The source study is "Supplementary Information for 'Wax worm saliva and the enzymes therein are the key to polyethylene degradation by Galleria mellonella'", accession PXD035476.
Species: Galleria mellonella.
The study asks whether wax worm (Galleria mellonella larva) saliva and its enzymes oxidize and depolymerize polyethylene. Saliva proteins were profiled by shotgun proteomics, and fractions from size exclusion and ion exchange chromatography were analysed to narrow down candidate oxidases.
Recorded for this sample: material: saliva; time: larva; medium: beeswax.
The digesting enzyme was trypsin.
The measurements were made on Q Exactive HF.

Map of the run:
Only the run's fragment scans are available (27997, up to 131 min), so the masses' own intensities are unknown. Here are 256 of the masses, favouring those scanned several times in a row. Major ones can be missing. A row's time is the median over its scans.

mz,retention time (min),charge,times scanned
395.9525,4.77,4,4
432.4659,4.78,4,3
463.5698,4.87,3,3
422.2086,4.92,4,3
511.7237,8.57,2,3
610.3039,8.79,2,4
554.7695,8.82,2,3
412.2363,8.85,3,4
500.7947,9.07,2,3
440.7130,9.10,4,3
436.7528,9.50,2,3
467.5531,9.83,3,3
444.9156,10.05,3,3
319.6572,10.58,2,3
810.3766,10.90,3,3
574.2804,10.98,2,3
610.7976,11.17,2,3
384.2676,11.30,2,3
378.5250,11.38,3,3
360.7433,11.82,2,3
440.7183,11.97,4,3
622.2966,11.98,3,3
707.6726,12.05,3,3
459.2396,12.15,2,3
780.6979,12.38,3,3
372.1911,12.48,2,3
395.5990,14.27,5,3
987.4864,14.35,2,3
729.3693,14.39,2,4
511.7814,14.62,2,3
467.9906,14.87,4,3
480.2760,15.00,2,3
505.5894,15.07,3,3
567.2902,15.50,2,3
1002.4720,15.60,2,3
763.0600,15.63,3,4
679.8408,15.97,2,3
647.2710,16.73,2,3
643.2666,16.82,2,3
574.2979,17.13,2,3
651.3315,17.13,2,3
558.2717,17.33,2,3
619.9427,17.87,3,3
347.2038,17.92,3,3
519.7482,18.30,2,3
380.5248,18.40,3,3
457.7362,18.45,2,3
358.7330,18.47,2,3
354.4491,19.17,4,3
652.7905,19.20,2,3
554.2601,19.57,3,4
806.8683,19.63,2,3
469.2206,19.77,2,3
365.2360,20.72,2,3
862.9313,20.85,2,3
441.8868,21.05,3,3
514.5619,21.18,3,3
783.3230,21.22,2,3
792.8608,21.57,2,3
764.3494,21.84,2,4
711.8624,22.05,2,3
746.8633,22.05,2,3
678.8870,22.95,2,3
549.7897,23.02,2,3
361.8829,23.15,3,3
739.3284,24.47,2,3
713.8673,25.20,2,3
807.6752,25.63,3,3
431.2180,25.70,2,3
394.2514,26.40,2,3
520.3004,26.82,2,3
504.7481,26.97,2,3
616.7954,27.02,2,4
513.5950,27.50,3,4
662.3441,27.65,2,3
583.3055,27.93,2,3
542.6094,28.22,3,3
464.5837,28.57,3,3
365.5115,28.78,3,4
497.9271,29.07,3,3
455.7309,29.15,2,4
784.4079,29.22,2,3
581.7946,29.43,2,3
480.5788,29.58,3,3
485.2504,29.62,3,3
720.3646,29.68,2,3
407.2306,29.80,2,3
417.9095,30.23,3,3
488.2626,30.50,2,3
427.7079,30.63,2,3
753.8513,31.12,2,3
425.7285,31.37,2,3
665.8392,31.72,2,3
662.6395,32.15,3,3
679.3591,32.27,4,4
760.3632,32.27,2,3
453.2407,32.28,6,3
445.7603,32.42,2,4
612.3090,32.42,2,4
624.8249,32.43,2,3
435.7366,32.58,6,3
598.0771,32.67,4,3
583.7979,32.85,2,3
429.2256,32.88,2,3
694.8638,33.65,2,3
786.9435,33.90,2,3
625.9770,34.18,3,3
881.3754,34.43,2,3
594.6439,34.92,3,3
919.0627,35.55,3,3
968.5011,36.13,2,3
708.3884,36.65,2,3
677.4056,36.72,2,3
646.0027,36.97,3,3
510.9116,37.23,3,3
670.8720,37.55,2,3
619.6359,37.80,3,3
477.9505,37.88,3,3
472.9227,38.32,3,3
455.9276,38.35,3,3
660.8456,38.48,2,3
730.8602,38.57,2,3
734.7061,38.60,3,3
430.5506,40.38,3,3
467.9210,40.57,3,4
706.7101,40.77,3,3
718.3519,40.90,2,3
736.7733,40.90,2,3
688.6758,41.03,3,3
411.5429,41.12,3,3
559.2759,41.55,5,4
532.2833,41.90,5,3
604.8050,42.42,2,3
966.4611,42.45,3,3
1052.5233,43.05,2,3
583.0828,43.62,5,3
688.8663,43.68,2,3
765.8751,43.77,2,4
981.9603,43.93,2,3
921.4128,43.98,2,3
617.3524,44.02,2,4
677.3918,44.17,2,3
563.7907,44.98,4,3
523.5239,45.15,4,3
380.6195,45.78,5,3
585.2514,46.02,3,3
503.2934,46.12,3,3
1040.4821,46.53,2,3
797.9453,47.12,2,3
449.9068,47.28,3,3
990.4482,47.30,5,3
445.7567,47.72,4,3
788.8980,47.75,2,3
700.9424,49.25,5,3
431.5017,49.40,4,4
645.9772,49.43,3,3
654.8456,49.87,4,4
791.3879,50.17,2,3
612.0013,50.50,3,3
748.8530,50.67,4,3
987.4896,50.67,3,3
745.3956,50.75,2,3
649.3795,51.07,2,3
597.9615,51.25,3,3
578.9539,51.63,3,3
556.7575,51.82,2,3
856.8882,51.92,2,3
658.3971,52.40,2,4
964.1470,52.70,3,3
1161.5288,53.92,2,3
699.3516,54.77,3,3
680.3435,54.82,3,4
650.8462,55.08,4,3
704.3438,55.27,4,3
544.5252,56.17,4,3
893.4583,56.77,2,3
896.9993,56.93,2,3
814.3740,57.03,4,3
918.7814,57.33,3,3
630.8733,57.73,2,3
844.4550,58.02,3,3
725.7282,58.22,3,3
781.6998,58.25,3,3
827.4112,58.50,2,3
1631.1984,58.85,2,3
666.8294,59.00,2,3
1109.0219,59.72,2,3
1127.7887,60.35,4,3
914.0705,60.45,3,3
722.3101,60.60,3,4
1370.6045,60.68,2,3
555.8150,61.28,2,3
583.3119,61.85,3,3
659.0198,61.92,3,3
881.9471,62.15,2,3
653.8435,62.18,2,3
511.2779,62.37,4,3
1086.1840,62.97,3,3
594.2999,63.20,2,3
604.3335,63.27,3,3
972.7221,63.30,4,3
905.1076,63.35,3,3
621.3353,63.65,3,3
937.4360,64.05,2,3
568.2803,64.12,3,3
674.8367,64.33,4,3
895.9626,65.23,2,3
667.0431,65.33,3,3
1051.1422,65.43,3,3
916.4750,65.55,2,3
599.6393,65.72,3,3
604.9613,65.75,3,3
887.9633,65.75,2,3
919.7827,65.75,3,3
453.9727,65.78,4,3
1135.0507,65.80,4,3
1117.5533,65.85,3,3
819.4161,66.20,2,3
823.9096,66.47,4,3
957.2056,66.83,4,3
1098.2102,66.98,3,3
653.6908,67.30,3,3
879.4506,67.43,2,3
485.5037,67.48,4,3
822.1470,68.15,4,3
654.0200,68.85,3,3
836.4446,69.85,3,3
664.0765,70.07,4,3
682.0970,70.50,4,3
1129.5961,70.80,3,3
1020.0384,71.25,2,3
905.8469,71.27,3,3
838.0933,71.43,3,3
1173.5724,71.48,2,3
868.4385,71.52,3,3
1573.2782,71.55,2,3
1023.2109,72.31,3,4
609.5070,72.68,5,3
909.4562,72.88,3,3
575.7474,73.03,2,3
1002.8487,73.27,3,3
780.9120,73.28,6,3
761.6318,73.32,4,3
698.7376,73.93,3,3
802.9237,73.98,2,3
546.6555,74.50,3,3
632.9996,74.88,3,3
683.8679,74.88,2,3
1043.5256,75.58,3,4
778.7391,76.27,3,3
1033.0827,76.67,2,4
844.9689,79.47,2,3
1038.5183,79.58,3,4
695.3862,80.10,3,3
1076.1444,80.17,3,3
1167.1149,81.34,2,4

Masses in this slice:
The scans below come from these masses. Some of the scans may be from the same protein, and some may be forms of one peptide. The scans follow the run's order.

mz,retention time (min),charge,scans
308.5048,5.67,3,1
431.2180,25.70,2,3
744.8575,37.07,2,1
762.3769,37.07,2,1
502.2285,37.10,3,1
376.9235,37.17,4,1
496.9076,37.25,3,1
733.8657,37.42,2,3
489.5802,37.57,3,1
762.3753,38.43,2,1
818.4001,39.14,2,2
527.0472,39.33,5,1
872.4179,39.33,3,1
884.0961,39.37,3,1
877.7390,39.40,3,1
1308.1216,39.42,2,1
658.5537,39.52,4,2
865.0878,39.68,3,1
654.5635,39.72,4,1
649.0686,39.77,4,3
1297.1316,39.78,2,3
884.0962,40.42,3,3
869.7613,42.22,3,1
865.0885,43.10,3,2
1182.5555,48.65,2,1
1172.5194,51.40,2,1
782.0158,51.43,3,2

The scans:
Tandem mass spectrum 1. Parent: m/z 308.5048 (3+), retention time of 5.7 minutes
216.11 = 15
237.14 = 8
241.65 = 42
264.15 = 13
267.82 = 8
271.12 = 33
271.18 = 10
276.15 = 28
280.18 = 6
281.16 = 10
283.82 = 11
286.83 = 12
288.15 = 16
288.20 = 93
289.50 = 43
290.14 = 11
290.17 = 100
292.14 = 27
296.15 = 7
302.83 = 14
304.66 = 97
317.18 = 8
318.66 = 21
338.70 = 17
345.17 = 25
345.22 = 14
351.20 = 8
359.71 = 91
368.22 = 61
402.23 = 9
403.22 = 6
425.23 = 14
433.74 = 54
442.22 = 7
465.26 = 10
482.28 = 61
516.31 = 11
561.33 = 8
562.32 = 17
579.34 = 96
Peak assignments:
288.20 → y(2)
482.28 → y(3)
241.65 → y(3)++
579.34 → y(4)
290.17 → y(4)++
368.22 → y(5)++
433.74 → y(6)++
289.50 → y(6)+++
345.17 → b(3)
442.22 → b(4)
318.66 → b(5)++
271.18 → y(2)-NH3
465.26 → y(3)-NH3
561.33 → y(4)-H2O
562.32 → y(4)-NH3
359.71 → y(5)-NH3++
425.23 → y(6)-NH3++
317.18 → a(3)
302.83 → p-NH3+++
264.15 → int(PH(+57.02)-CO)
292.14 → int(PH(+57.02))
First choice: GMRPH(+57.02)LR
Conf.: leaning, 75%
Competing matches: another sequence or form [doubtful, 25%]
From: Chitinase-like protein EN03 isoform X1 (LOC113519442, A0A6J1X3D8), if the peptide is right

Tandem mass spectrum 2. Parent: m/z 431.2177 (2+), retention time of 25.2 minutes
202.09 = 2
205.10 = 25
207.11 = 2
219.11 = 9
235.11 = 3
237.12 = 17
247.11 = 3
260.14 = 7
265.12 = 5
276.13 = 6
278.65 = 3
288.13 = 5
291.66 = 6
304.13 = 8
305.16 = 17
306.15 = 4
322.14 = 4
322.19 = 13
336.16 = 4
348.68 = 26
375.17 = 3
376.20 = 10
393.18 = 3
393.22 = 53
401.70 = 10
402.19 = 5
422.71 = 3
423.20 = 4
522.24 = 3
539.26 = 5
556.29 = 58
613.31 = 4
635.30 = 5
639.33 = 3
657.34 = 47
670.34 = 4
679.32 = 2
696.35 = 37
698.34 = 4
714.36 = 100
Peak assignments:
322.19 → y(2)
393.22 → y(3)
556.29 → y(4)
278.65 → y(4)++
657.34 → y(5)
714.36 → y(6)
205.10 → b(2)
306.15 → b(3)
305.16 → y(2)-NH3
376.20 → y(3)-NH3
539.26 → y(4)-NH3
639.33 → y(5)-H2O
696.35 → y(6)-H2O
348.68 → y(6)-H2O++
288.13 → b(3)-H2O
522.24 → b(5)-H2O
207.11 → int(YA-CO)
219.11 → int(AF)
235.11 → int(YA)
237.12 → int(TY-CO)
247.11 → int(TY-H2O)
265.12 → int(TY)
304.13 → int(GTY-H2O)
322.14 → int(GTY)
336.16 → int(TYA)
393.18 → int(GTYA)
First choice: FGTYAFR
Conf.: confident, 99%
Competing matches: none in contention
From: Chitinase-like protein EN03 isoform X1 (LOC113519442, A0A6J1X3D8)

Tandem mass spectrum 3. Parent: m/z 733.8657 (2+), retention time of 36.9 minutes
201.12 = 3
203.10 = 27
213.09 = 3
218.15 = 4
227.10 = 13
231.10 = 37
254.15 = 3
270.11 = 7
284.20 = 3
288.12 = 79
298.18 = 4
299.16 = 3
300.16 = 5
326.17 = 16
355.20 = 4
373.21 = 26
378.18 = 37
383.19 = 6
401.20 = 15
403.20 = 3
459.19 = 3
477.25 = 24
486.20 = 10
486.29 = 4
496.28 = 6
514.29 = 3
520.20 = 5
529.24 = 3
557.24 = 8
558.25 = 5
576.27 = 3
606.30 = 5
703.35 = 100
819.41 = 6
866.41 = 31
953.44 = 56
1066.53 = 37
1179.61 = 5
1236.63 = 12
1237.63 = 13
Peak assignments:
218.15 → y(2)
378.18 → y(3)
477.25 → y(4)
606.30 → y(5)
703.35 → y(6)
866.41 → y(7)
953.44 → y(8)
1066.53 → y(9)
1179.61 → y(10)
1236.63 → y(11)
231.10 → b(2)
288.12 → b(3)
401.20 → b(4)
514.29 → b(5)
201.12 → y(2)-NH3
213.09 → b(2)-H2O
270.11 → b(3)-H2O
383.19 → b(4)-H2O
496.28 → b(5)-H2O
203.10 → a(2)
373.21 → a(4)
486.29 → a(5)
227.10 → int(PE)
284.20 → int(GLL)
300.16 → int(EGL)
326.17 → int(PEV)
486.20 → int(PEVC(+57.02))
557.24 → int(PEVC(+57.02)A)
1237.63 → y(11) iso1
First choice: TEGLLSYPEVC(+57.02)AK
Conf.: confident, 99%
Competing matches: none in contention
From: Chitinase-like protein EN03 isoform X1 (LOC113519442, A0A6J1X3D8)

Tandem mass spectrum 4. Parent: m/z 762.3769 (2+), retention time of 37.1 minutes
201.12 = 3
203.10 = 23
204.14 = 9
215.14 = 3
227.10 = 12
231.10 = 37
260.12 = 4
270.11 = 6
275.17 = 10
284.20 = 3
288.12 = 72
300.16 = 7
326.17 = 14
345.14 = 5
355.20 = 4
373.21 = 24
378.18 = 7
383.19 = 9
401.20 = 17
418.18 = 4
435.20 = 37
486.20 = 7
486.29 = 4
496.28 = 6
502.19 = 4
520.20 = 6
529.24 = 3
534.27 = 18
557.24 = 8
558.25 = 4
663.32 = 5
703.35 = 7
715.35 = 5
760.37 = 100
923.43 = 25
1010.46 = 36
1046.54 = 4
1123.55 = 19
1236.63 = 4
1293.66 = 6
Peak assignments: no ion series assigned
First choice: unknown

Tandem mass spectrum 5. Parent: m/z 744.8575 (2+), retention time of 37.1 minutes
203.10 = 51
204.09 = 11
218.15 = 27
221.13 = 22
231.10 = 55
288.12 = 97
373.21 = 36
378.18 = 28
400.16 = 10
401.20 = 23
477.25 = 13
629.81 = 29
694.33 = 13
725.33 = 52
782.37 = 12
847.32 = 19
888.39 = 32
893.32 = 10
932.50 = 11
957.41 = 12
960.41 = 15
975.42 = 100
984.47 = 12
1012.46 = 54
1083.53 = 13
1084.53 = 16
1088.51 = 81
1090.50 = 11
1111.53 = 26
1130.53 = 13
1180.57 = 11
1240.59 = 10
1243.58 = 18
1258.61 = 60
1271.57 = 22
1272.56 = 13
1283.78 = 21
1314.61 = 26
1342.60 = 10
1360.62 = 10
Against scan 3, the neutral mass is about 21.98 Da heavier. The peaks in common include that scan's b(2), b(3), b(4), y(2), y(3) and y(4). Moved by the same mass: scan 3's y(6) to 725.33, y(7) to 888.39, y(8) to 975.42, y(9) to 1088.51, y(11) to 1258.61.
Peak assignments:
218.15 → y(2)
378.18 → y(3)
477.25 → y(4)
725.33 → y(6)
888.39 → y(7)
975.42 → y(8)
1088.51 → y(9)
1258.61 → y(11)
629.81 → y(11)++
694.33 → y(12)++
231.10 → b(2)
288.12 → b(3)
401.20 → b(4)
1012.46 → b(9)
1111.53 → b(10)
1271.57 → b(11)
1342.60 → b(12)
957.41 → y(8)-H2O
1240.59 → y(11)-H2O
203.10 → a(2)
373.21 → a(4)
984.47 → a(9)
1083.53 → a(10)
1084.53 → a(10) iso1
First choice: TEGLLSYPEVC(+57.02)AK and a sodium ion in place of a proton (+21.982 Da), position not fixed by the fragments
Conf.: fairly confident, 90%
Competing matches: none in contention
From: Chitinase-like protein EN03 isoform X1 (LOC113519442, A0A6J1X3D8)

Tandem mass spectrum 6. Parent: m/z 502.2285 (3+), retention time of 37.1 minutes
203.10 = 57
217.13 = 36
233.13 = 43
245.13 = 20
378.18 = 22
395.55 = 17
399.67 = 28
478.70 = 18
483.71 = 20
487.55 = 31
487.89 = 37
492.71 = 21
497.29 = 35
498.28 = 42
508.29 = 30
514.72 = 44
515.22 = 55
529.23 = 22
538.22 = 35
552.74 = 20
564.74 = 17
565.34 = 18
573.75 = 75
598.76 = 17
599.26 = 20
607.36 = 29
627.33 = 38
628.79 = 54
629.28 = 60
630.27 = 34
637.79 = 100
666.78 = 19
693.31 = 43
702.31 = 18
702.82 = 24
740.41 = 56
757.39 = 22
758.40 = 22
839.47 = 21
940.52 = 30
Peak assignments:
378.18 → y(3)
552.74 → y(9)++
637.79 → y(11)++
702.31 → y(12)++
628.79 → y(11)-H2O++
629.28 → y(11)-NH3++
693.31 → y(12)-H2O++
203.10 → a(2)
702.82 → y(12)++ iso1
First choice: TEGLLSYPEVC(+57.02)AK with a calcium ion in place of two protons (+37.947 Da); the site is not settled
Conf.: tentative, 40%
Competing matches: another sequence or form [tentative, 60%]
From: Chitinase-like protein EN03 isoform X1 (LOC113519442, A0A6J1X3D8), if the peptide is right

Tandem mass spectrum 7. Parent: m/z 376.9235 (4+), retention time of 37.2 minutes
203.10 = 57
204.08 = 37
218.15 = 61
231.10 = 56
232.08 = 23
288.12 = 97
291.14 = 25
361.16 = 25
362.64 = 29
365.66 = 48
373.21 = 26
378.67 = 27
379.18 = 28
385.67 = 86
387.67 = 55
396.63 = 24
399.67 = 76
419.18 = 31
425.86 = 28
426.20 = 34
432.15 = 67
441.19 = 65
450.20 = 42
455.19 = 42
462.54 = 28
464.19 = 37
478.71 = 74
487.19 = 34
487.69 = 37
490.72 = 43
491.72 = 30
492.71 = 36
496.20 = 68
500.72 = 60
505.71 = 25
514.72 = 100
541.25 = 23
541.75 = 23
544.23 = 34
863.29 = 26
Peak assignments:
218.15 → y(2)
496.20 → y(8)++
231.10 → b(2)
288.12 → b(3)
361.16 → y(3)-NH3
362.64 → y(6)-NH3++
487.19 → y(8)-H2O++
487.69 → y(8)-NH3++
544.23 → y(9)-NH3++
203.10 → a(2)
First choice: TEGLLSYPEVC(+57.02)AK, carrying a calcium ion in place of two protons (+37.947 Da) at an undetermined site
Conf.: doubtful, 35%
Competing matches: another sequence or form [leaning, 65%]
From: Chitinase-like protein EN03 isoform X1 (LOC113519442, A0A6J1X3D8), if the peptide is right

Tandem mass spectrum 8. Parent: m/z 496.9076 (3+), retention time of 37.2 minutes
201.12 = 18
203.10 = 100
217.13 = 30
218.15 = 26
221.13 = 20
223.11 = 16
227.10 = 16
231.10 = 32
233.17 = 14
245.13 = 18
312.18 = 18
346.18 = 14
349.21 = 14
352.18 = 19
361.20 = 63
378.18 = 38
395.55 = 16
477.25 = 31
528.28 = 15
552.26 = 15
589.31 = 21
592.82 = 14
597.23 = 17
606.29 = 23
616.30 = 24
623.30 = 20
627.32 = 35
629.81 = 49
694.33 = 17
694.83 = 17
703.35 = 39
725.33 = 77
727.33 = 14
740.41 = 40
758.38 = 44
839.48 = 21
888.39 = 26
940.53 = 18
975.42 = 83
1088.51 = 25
Same neutral mass and time as scan 5, whose y(3), y(4), y(6), y(7), y(8), y(9), y(11)++ and y(12)++ are here too. So this is probably the same peptide, though this scan can't settle it alone.
Peak assignments: no ion series assigned
First choice: unassigned

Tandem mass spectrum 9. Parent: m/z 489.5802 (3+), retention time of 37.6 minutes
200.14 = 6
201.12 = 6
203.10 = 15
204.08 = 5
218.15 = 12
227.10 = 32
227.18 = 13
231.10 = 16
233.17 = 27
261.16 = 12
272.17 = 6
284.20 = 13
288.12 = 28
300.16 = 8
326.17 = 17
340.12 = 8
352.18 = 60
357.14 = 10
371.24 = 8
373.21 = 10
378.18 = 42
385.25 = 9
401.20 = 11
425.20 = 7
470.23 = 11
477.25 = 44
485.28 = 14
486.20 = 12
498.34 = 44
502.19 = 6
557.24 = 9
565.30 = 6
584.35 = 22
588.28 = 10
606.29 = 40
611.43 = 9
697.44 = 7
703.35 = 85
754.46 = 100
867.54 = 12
Same neutral mass as scan 3, in a different charge state. Recurring here: that scan's b(2), b(3), b(4), y(2), y(3), y(4), y(5) and y(6).
Peak assignments:
218.15 → y(2)
378.18 → y(3)
477.25 → y(4)
606.29 → y(5)
703.35 → y(6)
352.18 → y(6)++
231.10 → b(2)
288.12 → b(3)
401.20 → b(4)
200.14 → y(2)-H2O
201.12 → y(2)-NH3
588.28 → y(5)-H2O
203.10 → a(2)
373.21 → a(4)
227.10 → int(PE)
227.18 → int(LL)
284.20 → int(GLL)
300.16 → int(EGL)
326.17 → int(PEV)
486.20 → int(PEVC(+57.02))
557.24 → int(PEVC(+57.02)A)
First choice: TEGLLSYPEVC(+57.02)AK
Conf.: confident, 99%
Competing matches: none in contention
From: Chitinase-like protein EN03 isoform X1 (LOC113519442, A0A6J1X3D8)

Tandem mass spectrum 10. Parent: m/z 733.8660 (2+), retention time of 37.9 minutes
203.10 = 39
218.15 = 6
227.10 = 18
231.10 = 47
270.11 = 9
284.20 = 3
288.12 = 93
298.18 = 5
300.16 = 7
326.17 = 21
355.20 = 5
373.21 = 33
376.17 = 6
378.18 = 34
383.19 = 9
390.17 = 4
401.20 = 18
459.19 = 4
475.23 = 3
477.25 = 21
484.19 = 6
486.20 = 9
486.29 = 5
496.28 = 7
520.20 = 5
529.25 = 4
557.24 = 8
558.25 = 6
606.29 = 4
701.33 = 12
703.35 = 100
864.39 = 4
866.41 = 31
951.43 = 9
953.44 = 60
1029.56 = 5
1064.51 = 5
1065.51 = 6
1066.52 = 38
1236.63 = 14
The same precursor as scan 3. Shared peaks include scan 3's y(3), y(4), y(5), y(6), y(7), y(8), y(9) and y(11).
Peak assignments:
218.15 → y(2)
378.18 → y(3)
477.25 → y(4)
606.29 → y(5)
703.35 → y(6)
866.41 → y(7)
953.44 → y(8)
1066.52 → y(9)
1236.63 → y(11)
231.10 → b(2)
288.12 → b(3)
401.20 → b(4)
270.11 → b(3)-H2O
383.19 → b(4)-H2O
496.28 → b(5)-H2O
203.10 → a(2)
373.21 → a(4)
227.10 → int(PE)
284.20 → int(GLL)
300.16 → int(EGL)
326.17 → int(PEV)
390.17 → int(YPE)
486.20 → int(PEVC(+57.02))
557.24 → int(PEVC(+57.02)A)
First choice: TEGLLSYPEVC(+57.02)AK
Conf.: confident, 99%
Competing matches: none in contention
From: Chitinase-like protein EN03 isoform X1 (LOC113519442, A0A6J1X3D8)

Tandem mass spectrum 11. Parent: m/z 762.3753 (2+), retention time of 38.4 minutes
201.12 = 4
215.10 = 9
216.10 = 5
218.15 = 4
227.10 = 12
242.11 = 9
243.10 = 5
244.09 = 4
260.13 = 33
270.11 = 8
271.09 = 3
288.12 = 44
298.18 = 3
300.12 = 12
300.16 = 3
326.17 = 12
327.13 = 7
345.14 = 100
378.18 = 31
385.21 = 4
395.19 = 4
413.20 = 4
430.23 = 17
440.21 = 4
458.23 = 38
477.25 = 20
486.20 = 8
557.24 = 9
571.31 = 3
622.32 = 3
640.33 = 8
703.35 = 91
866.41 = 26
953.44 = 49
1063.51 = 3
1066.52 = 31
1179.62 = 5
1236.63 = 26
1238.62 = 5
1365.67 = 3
Against scan 9, this peptide measures about 57.02 Da heavier. The peaks in common include that scan's y(2), y(3), y(4) and y(6). Shifted by that mass: scan 9's b(2) to 288.12, b(3) to 345.14, b(4) to 458.23.
Peak assignments:
218.15 → y(2)
378.18 → y(3)
477.25 → y(4)
703.35 → y(6)
866.41 → y(7)
953.44 → y(8)
1066.52 → y(9)
1179.62 → y(10)
1236.63 → y(11)
1365.67 → y(12)
288.12 → b(2)
345.14 → b(3)
458.23 → b(4)
571.31 → b(5)
201.12 → y(2)-NH3
270.11 → b(2)-H2O
327.13 → b(3)-H2O
440.21 → b(4)-H2O
640.33 → b(6)-H2O
260.13 → a(2)
430.23 → a(4)
227.10 → int(PE)
300.16 → int(EGL)
326.17 → int(PEV)
486.20 → int(PEVC(+57.02))
557.24 → int(PEVC(+57.02)A)
First choice: (+57.02)-TEGLLSYPEVC(+57.02)AK
Conf.: leaning, 75%
Competing matches: TE(+57.02)GLLSYPEVC(+57.02)AK [doubtful, 10%]; another sequence or form [doubtful, 15%]
These differ only in where the modification sits.
From: Chitinase-like protein EN03 isoform X1 (LOC113519442, A0A6J1X3D8)

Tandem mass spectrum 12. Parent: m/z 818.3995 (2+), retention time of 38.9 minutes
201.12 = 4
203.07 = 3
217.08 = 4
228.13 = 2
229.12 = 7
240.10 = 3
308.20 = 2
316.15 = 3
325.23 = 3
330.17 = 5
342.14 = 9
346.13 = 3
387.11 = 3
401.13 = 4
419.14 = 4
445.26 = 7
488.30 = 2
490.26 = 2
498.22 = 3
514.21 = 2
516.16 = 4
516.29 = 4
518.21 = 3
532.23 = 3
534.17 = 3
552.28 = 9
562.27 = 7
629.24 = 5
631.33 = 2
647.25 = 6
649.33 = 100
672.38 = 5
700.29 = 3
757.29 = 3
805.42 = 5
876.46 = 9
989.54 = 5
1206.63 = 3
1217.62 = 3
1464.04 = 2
Peak assignments:
342.14 → y(3)
552.28 → y(5)
649.33 → y(6)
805.42 → y(8)
876.46 → y(9)
989.54 → y(10)
229.12 → b(2)
316.15 → b(3)
518.21 → b(5)
647.25 → b(6)
631.33 → y(6)-H2O
629.24 → b(6)-H2O
201.12 → a(2)
203.07 → int(DS)
217.08 → int(SE)
228.13 → int(AGV)
308.20 → int(PPL)
330.17 → int(SEI)
419.14 → int(SDSE)
445.26 → int(PPLH)
516.29 → int(PPLHA)
First choice: LDSDSEIAGVPPLHAD
Conf.: confident, 99%
Competing matches: none in contention
From: Chitinase-like protein EN03 isoform X1 (LOC113519442, A0A6J1X3D8)

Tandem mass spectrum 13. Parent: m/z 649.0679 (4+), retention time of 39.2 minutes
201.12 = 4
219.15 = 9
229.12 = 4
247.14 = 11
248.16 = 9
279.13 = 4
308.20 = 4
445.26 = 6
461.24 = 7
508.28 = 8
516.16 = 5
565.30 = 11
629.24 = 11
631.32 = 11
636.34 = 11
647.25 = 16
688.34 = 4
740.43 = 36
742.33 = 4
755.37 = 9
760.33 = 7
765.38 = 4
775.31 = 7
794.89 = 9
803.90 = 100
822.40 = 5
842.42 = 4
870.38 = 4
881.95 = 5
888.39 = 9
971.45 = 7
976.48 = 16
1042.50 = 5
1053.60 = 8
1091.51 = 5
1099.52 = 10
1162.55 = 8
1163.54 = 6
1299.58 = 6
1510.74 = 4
Against scan 12, this peptide measures about 957.46 Da heavier. Shared peaks include that scan's b(2) and b(6). Moved by the same mass: scan 12's y(3) to 1299.58 (y(13) here).
Peak assignments:
248.16 → y(2)
508.28 → y(4)
565.30 → y(5)
636.34 → y(6)
765.38 → y(7)
822.40 → y(8)
976.48 → y(10)
1091.51 → y(11)
1162.55 → y(12)
1299.58 → y(13)
755.37 → y(15)++
803.90 → y(16)++
881.95 → y(18)++
229.12 → b(2)
647.25 → b(6)
760.33 → b(7)
888.39 → b(9)
794.89 → y(16)-H2O++
629.24 → b(6)-H2O
742.33 → b(7)-H2O
870.38 → b(9)-H2O
201.12 → a(2)
308.20 → int(PPL)
445.26 → int(PPLH)
631.32 → int(PPLHAD)
First choice: LDSDSEIAGVPPLHADGPGEAGPYTK
Conf.: confident, 99%
Competing matches: none in contention
From: Chitinase-like protein EN03 isoform X1 (LOC113519442, A0A6J1X3D8)

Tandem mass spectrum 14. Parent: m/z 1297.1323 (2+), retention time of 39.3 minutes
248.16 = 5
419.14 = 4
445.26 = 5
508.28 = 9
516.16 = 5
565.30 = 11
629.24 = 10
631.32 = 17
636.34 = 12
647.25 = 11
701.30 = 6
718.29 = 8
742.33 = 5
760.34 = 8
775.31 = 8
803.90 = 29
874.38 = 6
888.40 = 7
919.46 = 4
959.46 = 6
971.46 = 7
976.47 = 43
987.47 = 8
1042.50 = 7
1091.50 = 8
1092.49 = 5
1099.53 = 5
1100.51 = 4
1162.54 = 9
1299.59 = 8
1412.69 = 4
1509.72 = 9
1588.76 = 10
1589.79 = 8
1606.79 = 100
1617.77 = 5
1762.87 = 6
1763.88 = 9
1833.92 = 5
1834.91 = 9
The same neutral mass as scan 13, at another charge and at about the same time. Shared peaks include that scan's y(4), y(5), y(6), y(10), y(11), y(12), y(13) and y(16)++.
Peak assignments:
248.16 → y(2)
508.28 → y(4)
565.30 → y(5)
636.34 → y(6)
919.46 → y(9)
976.47 → y(10)
1091.50 → y(11)
1162.54 → y(12)
1299.59 → y(13)
1412.69 → y(14)
1509.72 → y(15)
1606.79 → y(16)
803.90 → y(16)++
1762.87 → y(18)
1833.92 → y(19)
647.25 → b(6)
760.34 → b(7)
888.40 → b(9)
987.47 → b(10)
1617.77 → b(16)
959.46 → y(10)-NH3
1588.76 → y(16)-H2O
629.24 → b(6)-H2O
742.33 → b(7)-H2O
1589.79 → a(16)
419.14 → int(SDSE)
445.26 → int(PPLH)
631.32 → int(PPLHAD)
1763.88 → y(18) iso1
1834.91 → y(19) iso1
First choice: LDSDSEIAGVPPLHADGPGEAGPYTK
Conf.: confident, 99%
Competing matches: none in contention
From: Chitinase-like protein EN03 isoform X1 (LOC113519442, A0A6J1X3D8)

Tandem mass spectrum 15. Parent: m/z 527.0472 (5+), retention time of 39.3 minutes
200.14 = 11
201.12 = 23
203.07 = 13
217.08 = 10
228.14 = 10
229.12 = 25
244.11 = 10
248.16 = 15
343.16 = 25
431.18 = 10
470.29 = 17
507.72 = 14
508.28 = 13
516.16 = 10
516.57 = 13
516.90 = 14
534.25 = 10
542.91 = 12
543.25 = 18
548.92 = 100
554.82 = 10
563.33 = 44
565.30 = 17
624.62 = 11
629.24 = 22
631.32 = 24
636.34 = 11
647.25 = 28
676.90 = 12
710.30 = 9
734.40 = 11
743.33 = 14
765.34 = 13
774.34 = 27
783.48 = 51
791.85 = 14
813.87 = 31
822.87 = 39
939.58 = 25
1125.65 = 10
Peak assignments:
248.16 → y(2)
508.28 → y(4)
565.30 → y(5)
636.34 → y(6)
507.72 → y(10)++
774.34 → y(15)++
516.57 → y(15)+++
822.87 → y(16)++
548.92 → y(16)+++
624.62 → y(19)+++
229.12 → b(2)
431.18 → b(4)
647.25 → b(6)
765.34 → y(15)-H2O++
813.87 → y(16)-H2O++
629.24 → b(6)-H2O
201.12 → a(2)
203.07 → int(DS)
217.08 → int(SE)
228.14 → int(AGV)
631.32 → int(PPLHAD)
516.90 → y(15)+++ iso1
First choice: LDSDSEIAGVPPLHADGPGEAGPYTK, carrying a potassium ion in place of a proton (+37.956 Da) at an undetermined site
Conf.: tentative, 40%
Competing matches: another sequence or form [tentative, 60%]
From: Chitinase-like protein EN03 isoform X1 (LOC113519442, A0A6J1X3D8), if the peptide is right

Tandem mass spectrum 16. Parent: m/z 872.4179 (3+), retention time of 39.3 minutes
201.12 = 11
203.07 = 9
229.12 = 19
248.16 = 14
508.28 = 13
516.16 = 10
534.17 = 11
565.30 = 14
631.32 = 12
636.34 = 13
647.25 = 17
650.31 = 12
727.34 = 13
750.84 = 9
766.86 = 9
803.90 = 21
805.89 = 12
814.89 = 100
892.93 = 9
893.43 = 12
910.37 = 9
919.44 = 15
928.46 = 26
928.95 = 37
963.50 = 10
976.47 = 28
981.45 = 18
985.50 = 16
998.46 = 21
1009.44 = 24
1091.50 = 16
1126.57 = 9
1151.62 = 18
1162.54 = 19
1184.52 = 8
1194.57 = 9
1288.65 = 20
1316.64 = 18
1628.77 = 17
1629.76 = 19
Peak assignments: no ion series assigned
First choice: unidentified

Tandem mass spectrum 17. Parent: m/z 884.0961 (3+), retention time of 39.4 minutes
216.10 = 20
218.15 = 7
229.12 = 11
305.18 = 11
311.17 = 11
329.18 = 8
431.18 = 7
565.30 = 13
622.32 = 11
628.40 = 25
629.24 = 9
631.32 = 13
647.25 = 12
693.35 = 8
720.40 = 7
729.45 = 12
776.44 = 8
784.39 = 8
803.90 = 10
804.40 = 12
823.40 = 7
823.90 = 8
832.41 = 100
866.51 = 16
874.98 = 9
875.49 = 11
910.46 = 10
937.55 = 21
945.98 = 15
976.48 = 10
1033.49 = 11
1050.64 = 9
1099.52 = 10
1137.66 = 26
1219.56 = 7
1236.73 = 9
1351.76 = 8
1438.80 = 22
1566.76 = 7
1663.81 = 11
Peak assignments: no ion series assigned
First choice: no reliable match

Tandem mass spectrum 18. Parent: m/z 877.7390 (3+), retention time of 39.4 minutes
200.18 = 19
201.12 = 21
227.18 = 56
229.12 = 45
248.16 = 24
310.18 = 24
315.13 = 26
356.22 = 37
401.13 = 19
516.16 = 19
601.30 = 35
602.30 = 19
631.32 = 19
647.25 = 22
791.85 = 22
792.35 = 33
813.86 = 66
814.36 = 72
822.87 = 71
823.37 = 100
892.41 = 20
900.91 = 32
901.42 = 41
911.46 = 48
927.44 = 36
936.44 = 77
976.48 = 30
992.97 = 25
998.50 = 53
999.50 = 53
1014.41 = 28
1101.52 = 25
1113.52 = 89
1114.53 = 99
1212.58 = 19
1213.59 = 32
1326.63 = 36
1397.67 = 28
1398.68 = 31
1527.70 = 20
Peak assignments:
248.16 → y(2)
976.48 → y(10)
822.87 → y(16)++
900.91 → y(18)++
936.44 → y(19)++
992.97 → y(20)++
229.12 → b(2)
647.25 → b(6)
813.86 → y(16)-H2O++
814.36 → y(16)-NH3++
892.41 → y(18)-NH3++
927.44 → y(19)-H2O++
201.12 → a(2)
315.13 → int(GEAG)
823.37 → y(16)++ iso1
901.42 → y(18)++ iso1
First choice: LDSDSEIAGVPPLHADGPGEAGPYTK with a potassium ion in place of a proton (+37.956 Da) (unlocalised)
Conf.: tentative, 40%
Competing matches: another sequence or form [tentative, 60%]
From: Chitinase-like protein EN03 isoform X1 (LOC113519442, A0A6J1X3D8), if the peptide is right

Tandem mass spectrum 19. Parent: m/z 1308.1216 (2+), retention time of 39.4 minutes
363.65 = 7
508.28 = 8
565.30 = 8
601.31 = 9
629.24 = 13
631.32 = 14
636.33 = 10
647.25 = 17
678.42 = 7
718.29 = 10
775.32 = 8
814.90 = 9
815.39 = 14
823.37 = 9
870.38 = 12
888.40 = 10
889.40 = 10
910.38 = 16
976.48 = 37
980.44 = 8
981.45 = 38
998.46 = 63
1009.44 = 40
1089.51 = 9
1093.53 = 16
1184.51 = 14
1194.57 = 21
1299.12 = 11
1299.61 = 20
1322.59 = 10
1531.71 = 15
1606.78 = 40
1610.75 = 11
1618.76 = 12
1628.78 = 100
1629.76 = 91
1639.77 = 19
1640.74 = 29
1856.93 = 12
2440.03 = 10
Peak assignments:
508.28 → y(4)
565.30 → y(5)
636.33 → y(6)
976.48 → y(10)
1184.51 → y(12)
1531.71 → y(15)
1628.78 → y(16)
814.90 → y(16)++
647.25 → b(6)
888.40 → b(9)
1639.77 → b(16)
1610.75 → y(16)-H2O
629.24 → b(6)-H2O
870.38 → b(9)-H2O
981.45 → b(20)-H2O++
1299.12 → p-H2O++
1299.61 → p-NH3++
First choice: LDSDSEIAGVPPLHADGPGEAGPYTK with a sodium ion in place of a proton (+21.982 Da) (unlocalised)
Conf.: tentative, 40%
Competing matches: another sequence or form [tentative, 60%]
From: Chitinase-like protein EN03 isoform X1 (LOC113519442, A0A6J1X3D8), if the peptide is right

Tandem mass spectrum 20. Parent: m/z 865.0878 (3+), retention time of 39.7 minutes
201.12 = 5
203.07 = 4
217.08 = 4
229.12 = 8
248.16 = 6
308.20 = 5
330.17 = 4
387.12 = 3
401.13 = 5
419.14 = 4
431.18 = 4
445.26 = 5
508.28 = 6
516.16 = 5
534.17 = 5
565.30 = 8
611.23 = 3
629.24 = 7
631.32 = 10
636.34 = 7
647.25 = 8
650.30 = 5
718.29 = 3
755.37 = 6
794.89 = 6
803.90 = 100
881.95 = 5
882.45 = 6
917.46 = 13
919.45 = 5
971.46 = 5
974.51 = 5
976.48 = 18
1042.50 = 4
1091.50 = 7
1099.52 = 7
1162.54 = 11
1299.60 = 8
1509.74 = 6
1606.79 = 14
Same neutral mass as scan 13, in a different charge state and at about the same time. The peaks in common include that scan's y(6), y(10), y(11), y(12), y(13), y(15)++, y(16)++ and y(18)++.
Peak assignments:
248.16 → y(2)
508.28 → y(4)
565.30 → y(5)
636.34 → y(6)
919.45 → y(9)
976.48 → y(10)
1091.50 → y(11)
1162.54 → y(12)
1299.60 → y(13)
650.30 → y(13)++
1509.74 → y(15)
755.37 → y(15)++
1606.79 → y(16)
803.90 → y(16)++
881.95 → y(18)++
917.46 → y(19)++
229.12 → b(2)
431.18 → b(4)
647.25 → b(6)
794.89 → y(16)-H2O++
629.24 → b(6)-H2O
201.12 → a(2)
203.07 → int(DS)
217.08 → int(SE)
308.20 → int(PPL)
330.17 → int(SEI)
419.14 → int(SDSE)
445.26 → int(PPLH)
631.32 → int(PPLHAD)
882.45 → y(18)++ iso1
First choice: LDSDSEIAGVPPLHADGPGEAGPYTK
Conf.: confident, 99%
Competing matches: none in contention
From: Chitinase-like protein EN03 isoform X1 (LOC113519442, A0A6J1X3D8)

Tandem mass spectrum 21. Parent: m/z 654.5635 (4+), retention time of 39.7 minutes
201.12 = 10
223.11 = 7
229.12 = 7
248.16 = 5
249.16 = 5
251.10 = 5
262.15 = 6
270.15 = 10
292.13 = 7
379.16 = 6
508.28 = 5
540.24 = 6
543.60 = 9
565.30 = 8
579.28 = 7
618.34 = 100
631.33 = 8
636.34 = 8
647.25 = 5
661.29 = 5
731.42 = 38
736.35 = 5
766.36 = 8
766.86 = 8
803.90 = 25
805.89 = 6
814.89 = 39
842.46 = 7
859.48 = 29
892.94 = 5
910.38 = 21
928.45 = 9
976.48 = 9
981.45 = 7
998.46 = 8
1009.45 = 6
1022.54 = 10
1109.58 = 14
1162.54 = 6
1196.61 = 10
Peak assignments:
248.16 → y(2)
508.28 → y(4)
565.30 → y(5)
636.34 → y(6)
976.48 → y(10)
661.29 → y(13)++
766.36 → y(15)++
814.89 → y(16)++
543.60 → y(16)+++
892.94 → y(18)++
928.45 → y(19)++
229.12 → b(2)
647.25 → b(6)
805.89 → y(16)-H2O++
981.45 → b(20)-H2O++
201.12 → a(2)
766.86 → y(15)++ iso1
First choice: LDSDSEIAGVPPLHADGPGEAGPYTK + a sodium ion in place of a proton (+21.982 Da) (site open)
Conf.: tentative, 40%
Competing matches: another sequence or form [tentative, 60%]
From: Chitinase-like protein EN03 isoform X1 (LOC113519442, A0A6J1X3D8), if the peptide is right

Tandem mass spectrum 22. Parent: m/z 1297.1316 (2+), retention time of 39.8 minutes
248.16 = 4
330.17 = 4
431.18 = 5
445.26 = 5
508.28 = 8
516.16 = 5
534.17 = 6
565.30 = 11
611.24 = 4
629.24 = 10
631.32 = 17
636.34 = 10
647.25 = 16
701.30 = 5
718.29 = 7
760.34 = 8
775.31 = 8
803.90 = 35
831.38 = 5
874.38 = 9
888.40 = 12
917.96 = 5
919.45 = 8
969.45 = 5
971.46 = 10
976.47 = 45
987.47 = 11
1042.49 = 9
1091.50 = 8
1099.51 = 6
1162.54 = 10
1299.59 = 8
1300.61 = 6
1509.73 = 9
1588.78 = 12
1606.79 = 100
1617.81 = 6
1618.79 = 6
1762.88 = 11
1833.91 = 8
Same precursor as scan 14. Recurring here: scan 14's y(11), y(12), y(13), y(15), y(16), y(16)++, y(18) and y(19).
Peak assignments:
248.16 → y(2)
508.28 → y(4)
565.30 → y(5)
636.34 → y(6)
919.45 → y(9)
976.47 → y(10)
1091.50 → y(11)
1162.54 → y(12)
1299.59 → y(13)
1509.73 → y(15)
1606.79 → y(16)
803.90 → y(16)++
1762.88 → y(18)
1833.91 → y(19)
431.18 → b(4)
647.25 → b(6)
760.34 → b(7)
831.38 → b(8)
888.40 → b(9)
987.47 → b(10)
1588.78 → y(16)-H2O
629.24 → b(6)-H2O
969.45 → b(10)-H2O
330.17 → int(SEI)
445.26 → int(PPLH)
631.32 → int(PPLHAD)
First choice: LDSDSEIAGVPPLHADGPGEAGPYTK
Conf.: confident, 99%
Competing matches: none in contention
From: Chitinase-like protein EN03 isoform X1 (LOC113519442, A0A6J1X3D8)

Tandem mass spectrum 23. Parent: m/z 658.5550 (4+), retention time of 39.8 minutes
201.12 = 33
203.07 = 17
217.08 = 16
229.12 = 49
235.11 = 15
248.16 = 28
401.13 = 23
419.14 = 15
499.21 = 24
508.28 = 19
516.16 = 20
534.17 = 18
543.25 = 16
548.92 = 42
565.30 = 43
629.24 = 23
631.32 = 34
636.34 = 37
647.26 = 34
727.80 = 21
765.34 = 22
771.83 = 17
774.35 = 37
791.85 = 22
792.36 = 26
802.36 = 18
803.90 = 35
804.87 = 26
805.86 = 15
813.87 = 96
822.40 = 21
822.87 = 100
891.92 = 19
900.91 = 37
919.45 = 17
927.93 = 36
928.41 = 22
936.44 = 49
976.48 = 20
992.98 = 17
Against scan 14, the neutral mass is about 37.94 Da heavier. The peaks in common include that scan's b(6), y(2), y(4), y(5), y(6), y(9) and y(10). Moved by the same mass, divided by the ion's charge: scan 14's y(16)++ to 822.87.
Peak assignments:
248.16 → y(2)
508.28 → y(4)
565.30 → y(5)
636.34 → y(6)
822.40 → y(8)
919.45 → y(9)
976.48 → y(10)
774.35 → y(15)++
822.87 → y(16)++
548.92 → y(16)+++
900.91 → y(18)++
936.44 → y(19)++
992.98 → y(20)++
229.12 → b(2)
647.26 → b(6)
765.34 → y(15)-H2O++
813.87 → y(16)-H2O++
891.92 → y(18)-H2O++
927.93 → y(19)-NH3++
629.24 → b(6)-H2O
201.12 → a(2)
203.07 → int(DS)
217.08 → int(SE)
419.14 → int(SDSE)
First choice: LDSDSEIAGVPPLHADGPGEAGPYTK with a calcium ion in place of two protons (+37.947 Da); the site is not settled
Conf.: fairly confident, 90%
Competing matches: none in contention
From: Chitinase-like protein EN03 isoform X1 (LOC113519442, A0A6J1X3D8)

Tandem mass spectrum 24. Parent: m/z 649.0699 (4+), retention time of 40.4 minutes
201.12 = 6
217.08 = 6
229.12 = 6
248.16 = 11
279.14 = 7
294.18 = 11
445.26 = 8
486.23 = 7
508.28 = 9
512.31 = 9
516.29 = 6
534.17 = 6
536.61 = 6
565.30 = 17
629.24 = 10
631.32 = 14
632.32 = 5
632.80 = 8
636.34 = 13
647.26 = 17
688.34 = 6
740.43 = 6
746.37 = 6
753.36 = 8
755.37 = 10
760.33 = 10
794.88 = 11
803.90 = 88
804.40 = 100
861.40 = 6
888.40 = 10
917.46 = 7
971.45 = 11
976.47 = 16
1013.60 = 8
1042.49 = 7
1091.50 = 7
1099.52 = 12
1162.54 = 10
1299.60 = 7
Same neutral mass as scan 14, in a different charge state. Recurring here: scan 14's y(4), y(5), y(6), y(10), y(11), y(12), y(13) and y(16)++.
Peak assignments:
248.16 → y(2)
508.28 → y(4)
565.30 → y(5)
636.34 → y(6)
976.47 → y(10)
1091.50 → y(11)
1162.54 → y(12)
1299.60 → y(13)
755.37 → y(15)++
803.90 → y(16)++
917.46 → y(19)++
229.12 → b(2)
647.26 → b(6)
760.33 → b(7)
888.40 → b(9)
804.40 → y(8)-H2O
746.37 → y(15)-H2O++
794.88 → y(16)-H2O++
629.24 → b(6)-H2O
201.12 → a(2)
217.08 → int(SE)
294.18 → int(VPP)
445.26 → int(PPLH)
516.29 → int(PPLHA)
631.32 → int(PPLHAD)
First choice: LDSDSEIAGVPPLHADGPGEAGPYTK
Conf.: confident, 99%
Competing matches: none in contention
From: Chitinase-like protein EN03 isoform X1 (LOC113519442, A0A6J1X3D8)

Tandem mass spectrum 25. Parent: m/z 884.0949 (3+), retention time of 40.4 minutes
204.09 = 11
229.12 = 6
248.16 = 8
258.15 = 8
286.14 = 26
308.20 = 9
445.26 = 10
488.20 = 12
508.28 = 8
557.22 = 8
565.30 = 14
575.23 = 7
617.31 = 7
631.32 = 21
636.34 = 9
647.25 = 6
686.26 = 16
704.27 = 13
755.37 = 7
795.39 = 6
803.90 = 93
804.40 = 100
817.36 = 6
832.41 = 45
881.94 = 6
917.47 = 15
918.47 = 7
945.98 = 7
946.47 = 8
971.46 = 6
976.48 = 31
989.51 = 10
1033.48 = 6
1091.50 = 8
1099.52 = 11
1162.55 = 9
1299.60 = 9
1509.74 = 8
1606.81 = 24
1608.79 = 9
Compared with scan 24, the neutral mass is about 57.01 Da heavier. Shared peaks include that scan's y(6), y(10), y(11), y(12), y(13), y(15)++, y(16)++ and y(19)++. Shifted by that mass: scan 24's b(2) to 286.14, b(6) to 704.27, b(7) to 817.36.
Peak assignments:
248.16 → y(2)
508.28 → y(4)
565.30 → y(5)
636.34 → y(6)
976.48 → y(10)
1091.50 → y(11)
1162.55 → y(12)
1299.60 → y(13)
1509.74 → y(15)
755.37 → y(15)++
1606.81 → y(16)
803.90 → y(16)++
881.94 → y(18)++
917.47 → y(19)++
286.14 → b(2)
488.20 → b(4)
575.23 → b(5)
704.27 → b(6)
817.36 → b(7)
804.40 → y(8)-H2O
795.39 → y(16)-NH3++
557.22 → b(5)-H2O
686.26 → b(6)-H2O
258.15 → a(2)
308.20 → int(PPL)
445.26 → int(PPLH)
631.32 → int(PPLHAD)
First choice: (+57.02)-LDSDSEIAGVPPLHADGPGEAGPYTK
Conf.: leaning, 65%
Competing matches: LD(+57.02)SDSEIAGVPPLHADGPGEAGPYTK [doubtful, 5%]; another sequence or form [doubtful, 30%]
These differ only in where the modification sits.
From: Chitinase-like protein EN03 isoform X1 (LOC113519442, A0A6J1X3D8), if the peptide is right

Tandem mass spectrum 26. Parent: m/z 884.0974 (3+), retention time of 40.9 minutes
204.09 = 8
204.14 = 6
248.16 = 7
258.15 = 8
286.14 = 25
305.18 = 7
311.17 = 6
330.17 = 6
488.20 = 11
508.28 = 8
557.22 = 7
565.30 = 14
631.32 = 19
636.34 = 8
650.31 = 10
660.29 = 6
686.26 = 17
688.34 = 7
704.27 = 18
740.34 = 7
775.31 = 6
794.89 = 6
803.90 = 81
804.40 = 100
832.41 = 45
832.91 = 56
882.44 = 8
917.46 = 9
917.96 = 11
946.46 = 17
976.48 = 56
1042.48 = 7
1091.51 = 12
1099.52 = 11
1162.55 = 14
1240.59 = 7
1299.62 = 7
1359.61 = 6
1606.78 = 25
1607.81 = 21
Against scan 24, this peptide measures about 57.02 Da heavier. The peaks in common include that scan's y(5), y(6), y(10), y(11), y(12), y(13), y(16)++ and y(19)++. Shifted by that mass: scan 24's b(2) to 286.14, b(6) to 704.27.
Peak assignments:
248.16 → y(2)
508.28 → y(4)
565.30 → y(5)
636.34 → y(6)
976.48 → y(10)
1091.51 → y(11)
1162.55 → y(12)
1299.62 → y(13)
650.31 → y(13)++
1606.78 → y(16)
803.90 → y(16)++
917.46 → y(19)++
1240.59 → y(25)++
286.14 → b(2)
488.20 → b(4)
704.27 → b(6)
804.40 → y(8)-H2O
794.89 → y(16)-H2O++
557.22 → b(5)-H2O
686.26 → b(6)-H2O
258.15 → a(2)
330.17 → int(SEI)
631.32 → int(PPLHAD)
917.96 → y(19)++ iso1
First choice: (+57.02)-LDSDSEIAGVPPLHADGPGEAGPYTK
Conf.: leaning, 75%
Competing matches: LD(+57.02)SDSEIAGVPPLHADGPGEAGPYTK [doubtful, 15%]; another sequence or form [doubtful, 10%]
These differ only in where the modification sits.
From: Chitinase-like protein EN03 isoform X1 (LOC113519442, A0A6J1X3D8)

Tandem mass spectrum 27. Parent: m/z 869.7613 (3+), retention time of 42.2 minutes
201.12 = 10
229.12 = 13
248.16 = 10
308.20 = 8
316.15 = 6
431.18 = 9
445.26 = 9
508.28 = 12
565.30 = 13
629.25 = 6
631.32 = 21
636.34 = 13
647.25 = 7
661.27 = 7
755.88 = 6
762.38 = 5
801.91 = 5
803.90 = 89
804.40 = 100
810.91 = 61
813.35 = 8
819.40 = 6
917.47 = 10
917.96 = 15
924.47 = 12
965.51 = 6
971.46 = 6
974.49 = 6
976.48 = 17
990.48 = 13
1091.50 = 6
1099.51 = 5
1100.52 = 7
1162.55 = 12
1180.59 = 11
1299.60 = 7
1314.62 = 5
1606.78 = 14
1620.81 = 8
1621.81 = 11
Peak assignments: no ion series assigned
First choice: unassigned

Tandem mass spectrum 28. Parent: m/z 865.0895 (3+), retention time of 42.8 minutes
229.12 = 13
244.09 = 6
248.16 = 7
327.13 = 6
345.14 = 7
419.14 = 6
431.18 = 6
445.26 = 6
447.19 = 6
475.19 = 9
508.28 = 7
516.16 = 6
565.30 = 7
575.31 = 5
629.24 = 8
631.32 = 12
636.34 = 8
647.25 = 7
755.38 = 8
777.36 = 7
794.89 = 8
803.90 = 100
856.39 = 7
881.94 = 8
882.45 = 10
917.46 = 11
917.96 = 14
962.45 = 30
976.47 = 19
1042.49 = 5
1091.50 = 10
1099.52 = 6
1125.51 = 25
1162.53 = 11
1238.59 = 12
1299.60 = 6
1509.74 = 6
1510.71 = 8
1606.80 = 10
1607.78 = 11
The same neutral mass as scan 22, in a different charge state, but 3 min later. Shared peaks include scan 22's y(6), y(10), y(11), y(12), y(13), y(15), y(16) and y(16)++.
Peak assignments:
248.16 → y(2)
508.28 → y(4)
565.30 → y(5)
636.34 → y(6)
976.47 → y(10)
1091.50 → y(11)
1162.53 → y(12)
1299.60 → y(13)
1509.74 → y(15)
755.38 → y(15)++
1606.80 → y(16)
803.90 → y(16)++
881.94 → y(18)++
917.46 → y(19)++
229.12 → b(2)
431.18 → b(4)
647.25 → b(6)
794.89 → y(16)-H2O++
629.24 → b(6)-H2O
244.09 → int(ADG)
327.13 → int(DGPG)
419.14 → int(SDSE)
445.26 → int(PPLH)
631.32 → int(PPLHAD)
917.96 → y(19)++ iso1
First choice: LDSDSEIAGVPPLHADGPGEAGPYTK
Conf.: confident, 99%
Competing matches: none in contention
From: Chitinase-like protein EN03 isoform X1 (LOC113519442, A0A6J1X3D8)

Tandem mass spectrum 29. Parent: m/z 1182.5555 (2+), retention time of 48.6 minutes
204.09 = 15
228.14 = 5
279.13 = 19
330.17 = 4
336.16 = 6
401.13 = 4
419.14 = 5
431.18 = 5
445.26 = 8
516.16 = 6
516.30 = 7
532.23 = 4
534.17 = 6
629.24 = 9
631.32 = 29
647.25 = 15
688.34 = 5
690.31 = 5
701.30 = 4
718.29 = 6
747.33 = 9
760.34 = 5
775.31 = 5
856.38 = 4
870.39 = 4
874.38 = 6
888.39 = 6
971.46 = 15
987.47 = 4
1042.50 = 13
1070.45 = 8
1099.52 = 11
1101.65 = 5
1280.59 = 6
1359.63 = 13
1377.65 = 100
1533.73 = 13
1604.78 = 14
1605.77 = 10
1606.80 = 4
Against scan 20, this peptide measures about 229.15 Da lighter. The peaks in common include scan 20's b(4) and b(6). Moved by the same mass: that scan's y(4) to 279.13 (y(2) here), y(5) to 336.16 (y(3) here), y(9) to 690.31 (y(7) here), y(10) to 747.33 (y(8) here), y(13) to 1070.45 (y(11) here).
Peak assignments:
279.13 → y(2)
336.16 → y(3)
690.31 → y(7)
747.33 → y(8)
1070.45 → y(11)
1280.59 → y(13)
1377.65 → y(14)
1533.73 → y(16)
1604.78 → y(17)
431.18 → b(4)
647.25 → b(6)
760.34 → b(7)
888.39 → b(9)
987.47 → b(10)
1359.63 → y(14)-H2O
629.24 → b(6)-H2O
870.39 → b(9)-H2O
228.14 → int(AGV)
330.17 → int(SEI)
419.14 → int(SDSE)
445.26 → int(PPLH)
516.30 → int(PPLHA)
631.32 → int(PPLHAD)
First choice: LDSDSEIAGVPPLHADGPGEAGPY
Conf.: confident, 99%
Competing matches: none in contention
From: Chitinase-like protein EN03 isoform X1 (LOC113519442, A0A6J1X3D8)

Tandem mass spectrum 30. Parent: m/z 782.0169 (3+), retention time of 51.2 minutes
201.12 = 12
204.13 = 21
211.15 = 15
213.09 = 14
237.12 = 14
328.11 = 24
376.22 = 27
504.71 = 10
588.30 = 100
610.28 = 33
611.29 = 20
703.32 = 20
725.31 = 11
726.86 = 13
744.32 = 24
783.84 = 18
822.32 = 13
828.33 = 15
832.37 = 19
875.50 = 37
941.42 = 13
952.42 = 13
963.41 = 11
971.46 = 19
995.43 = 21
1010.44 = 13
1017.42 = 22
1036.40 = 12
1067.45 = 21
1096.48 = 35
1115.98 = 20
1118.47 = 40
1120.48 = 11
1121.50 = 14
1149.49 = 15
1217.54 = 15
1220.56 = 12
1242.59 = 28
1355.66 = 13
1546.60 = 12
Peak assignments:
204.13 → y(2)
376.22 → y(4)
588.30 → y(6)
703.32 → y(7)
1017.42 → y(9)
1118.47 → y(10)
1217.54 → y(11)
952.42 → y(18)++
1067.45 → y(20)++
1115.98 → y(21)++
744.32 → y(21)+++
211.15 → b(2)
828.33 → b(9)
941.42 → b(10)
237.12 → y(5)-H2O++
201.12 → int(VT)
213.09 → int(PD)
328.11 → int(PDD)
First choice: LPDDSGEGGLWVTYEDPDTAGK with a sodium ion in place of a proton (+21.982 Da) (unlocalised)
Conf.: fairly confident, 90%
Competing matches: none in contention
From: Chitinase-like protein EN03 isoform X1 (LOC113519442, A0A6J1X3D8)

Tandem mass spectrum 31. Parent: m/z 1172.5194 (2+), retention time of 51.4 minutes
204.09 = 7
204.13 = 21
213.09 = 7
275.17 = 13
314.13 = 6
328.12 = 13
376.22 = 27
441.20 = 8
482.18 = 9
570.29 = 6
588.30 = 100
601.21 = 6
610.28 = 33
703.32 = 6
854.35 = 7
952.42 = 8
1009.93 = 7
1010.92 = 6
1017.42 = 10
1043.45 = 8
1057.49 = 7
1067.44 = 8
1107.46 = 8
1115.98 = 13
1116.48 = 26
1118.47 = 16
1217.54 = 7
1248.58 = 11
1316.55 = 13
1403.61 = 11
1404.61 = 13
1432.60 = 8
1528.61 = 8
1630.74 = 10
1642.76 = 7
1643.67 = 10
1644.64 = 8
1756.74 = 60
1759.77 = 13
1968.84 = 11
Same neutral mass as scan 30, at another charge and at about the same time. The peaks in common include that scan's y(6), y(7), y(9), y(10), y(11), y(18)++, y(20)++ and y(21)++.
Peak assignments:
204.13 → y(2)
275.17 → y(3)
376.22 → y(4)
588.30 → y(6)
703.32 → y(7)
854.35 → y(8)
1017.42 → y(9)
1118.47 → y(10)
1217.54 → y(11)
1403.61 → y(12)
1630.74 → y(15)
1759.77 → y(16)
952.42 → y(18)++
1009.93 → y(19)++
1067.44 → y(20)++
1115.98 → y(21)++
441.20 → b(4)
1756.74 → b(16)
1968.84 → b(18)
570.29 → y(6)-H2O
1107.46 → y(21)-NH3++
213.09 → int(PD)
314.13 → int(PDT)
328.12 → int(PDD)
1116.48 → y(21)++ iso1
1404.61 → y(12) iso1
First choice: LPDDSGEGGLWVTYEDPDTAGK plus a sodium ion in place of a proton (+21.982 Da), site not determined
Conf.: fairly confident, 90%
Competing matches: none in contention
From: Chitinase-like protein EN03 isoform X1 (LOC113519442, A0A6J1X3D8)

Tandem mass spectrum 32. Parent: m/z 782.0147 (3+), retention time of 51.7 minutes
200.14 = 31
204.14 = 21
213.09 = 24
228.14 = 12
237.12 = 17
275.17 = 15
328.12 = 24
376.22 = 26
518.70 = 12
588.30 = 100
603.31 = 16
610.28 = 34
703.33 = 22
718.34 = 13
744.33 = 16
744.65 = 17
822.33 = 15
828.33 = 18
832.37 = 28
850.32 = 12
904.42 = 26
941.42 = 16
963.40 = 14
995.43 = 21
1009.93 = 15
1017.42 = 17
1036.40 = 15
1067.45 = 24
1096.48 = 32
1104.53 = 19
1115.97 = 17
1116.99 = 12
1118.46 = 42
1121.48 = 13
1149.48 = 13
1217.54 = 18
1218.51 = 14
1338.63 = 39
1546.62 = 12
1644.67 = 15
Same neutral mass and time as scan 30, whose y(6), y(7), y(9), y(10), y(11), y(20)++, y(21)++ and y(21)+++ are here too. So it is probably the same peptide, though this scan can't settle it alone.
Peak assignments: no ion series assigned
First choice: no peptide assigned

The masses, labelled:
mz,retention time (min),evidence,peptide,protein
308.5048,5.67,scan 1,GMRPH(+57.02)LR (uncertain),"Chitinase-like protein EN03 isoform X1 (A0A6J1X3D8), if the peptide is right"
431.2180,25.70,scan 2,FGTYAFR,Chitinase-like protein EN03 isoform X1 (A0A6J1X3D8)
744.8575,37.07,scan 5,"TEGLLSYPEVC(+57.02)AK and a sodium ion in place of a proton (+21.982 Da), position not fixed by the fragments",Chitinase-like protein EN03 isoform X1 (A0A6J1X3D8)
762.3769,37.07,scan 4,unknown,-
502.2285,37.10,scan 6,TEGLLSYPEVC(+57.02)AK with a calcium ion in place of two protons (+37.947 Da) (unlocalised) (only a guess),"Chitinase-like protein EN03 isoform X1 (A0A6J1X3D8), if the peptide is right"
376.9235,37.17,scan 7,"TEGLLSYPEVC(+57.02)AK and a calcium ion in place of two protons (+37.947 Da), position not fixed by the fragments (only a guess)","Chitinase-like protein EN03 isoform X1 (A0A6J1X3D8), if the peptide is right"
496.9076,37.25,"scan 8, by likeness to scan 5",TEGLLSYPEVC(+57.02)AK with a sodium ion in place of a proton (+21.982 Da) (unlocalised),Chitinase-like protein EN03 isoform X1 (A0A6J1X3D8)
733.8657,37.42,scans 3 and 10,TEGLLSYPEVC(+57.02)AK,Chitinase-like protein EN03 isoform X1 (A0A6J1X3D8)
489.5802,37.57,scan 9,TEGLLSYPEVC(+57.02)AK,Chitinase-like protein EN03 isoform X1 (A0A6J1X3D8)
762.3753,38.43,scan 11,(+57.02)-TEGLLSYPEVC(+57.02)AK (site uncertain),Chitinase-like protein EN03 isoform X1 (A0A6J1X3D8)
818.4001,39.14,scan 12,LDSDSEIAGVPPLHAD,Chitinase-like protein EN03 isoform X1 (A0A6J1X3D8)
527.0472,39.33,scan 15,LDSDSEIAGVPPLHADGPGEAGPYTK with a potassium ion in place of a proton (+37.956 Da) (unlocalised) (only a guess),"Chitinase-like protein EN03 isoform X1 (A0A6J1X3D8), if the peptide is right"
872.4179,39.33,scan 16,unknown,-
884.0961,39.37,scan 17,unknown,-
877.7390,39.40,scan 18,"LDSDSEIAGVPPLHADGPGEAGPYTK, carrying a potassium ion in place of a proton (+37.956 Da) at an undetermined site (only a guess)","Chitinase-like protein EN03 isoform X1 (A0A6J1X3D8), if the peptide is right"
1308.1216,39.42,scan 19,"LDSDSEIAGVPPLHADGPGEAGPYTK and a sodium ion in place of a proton (+21.982 Da), position not fixed by the fragments (only a guess)","Chitinase-like protein EN03 isoform X1 (A0A6J1X3D8), if the peptide is right"
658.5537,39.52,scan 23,LDSDSEIAGVPPLHADGPGEAGPYTK with a calcium ion in place of two protons (+37.947 Da) (unlocalised),Chitinase-like protein EN03 isoform X1 (A0A6J1X3D8)
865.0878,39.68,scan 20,LDSDSEIAGVPPLHADGPGEAGPYTK,Chitinase-like protein EN03 isoform X1 (A0A6J1X3D8)
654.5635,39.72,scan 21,LDSDSEIAGVPPLHADGPGEAGPYTK with a sodium ion in place of a proton (+21.982 Da) (unlocalised) (only a guess),"Chitinase-like protein EN03 isoform X1 (A0A6J1X3D8), if the peptide is right"
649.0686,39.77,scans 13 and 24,LDSDSEIAGVPPLHADGPGEAGPYTK,Chitinase-like protein EN03 isoform X1 (A0A6J1X3D8)
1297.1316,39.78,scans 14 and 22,LDSDSEIAGVPPLHADGPGEAGPYTK,Chitinase-like protein EN03 isoform X1 (A0A6J1X3D8)
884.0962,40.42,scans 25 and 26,(+57.02)-LDSDSEIAGVPPLHADGPGEAGPYTK (site uncertain),Chitinase-like protein EN03 isoform X1 (A0A6J1X3D8)
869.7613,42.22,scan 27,unknown,-
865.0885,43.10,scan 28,LDSDSEIAGVPPLHADGPGEAGPYTK,Chitinase-like protein EN03 isoform X1 (A0A6J1X3D8)
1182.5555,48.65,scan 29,LDSDSEIAGVPPLHADGPGEAGPY,Chitinase-like protein EN03 isoform X1 (A0A6J1X3D8)
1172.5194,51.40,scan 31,"LPDDSGEGGLWVTYEDPDTAGK and a sodium ion in place of a proton (+21.982 Da), position not fixed by the fragments",Chitinase-like protein EN03 isoform X1 (A0A6J1X3D8)
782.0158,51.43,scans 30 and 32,"LPDDSGEGGLWVTYEDPDTAGK plus a sodium ion in place of a proton (+21.982 Da), site not determined",Chitinase-like protein EN03 isoform X1 (A0A6J1X3D8)

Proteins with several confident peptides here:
- Scans 2, 3, 5, 9, 10, 11, 12, 13, 14, 20, 22, 23, 24, 26, 28, 29, 30 and 31: 6 peptides of Chitinase-like protein EN03 isoform X1 (LOC113519442, A0A6J1X3D8). These scans cover residues 310-348 and 372-400 of its 443 residues. Scans 1, 6, 7, 15, 18, 19, 21 and 25 may belong here too.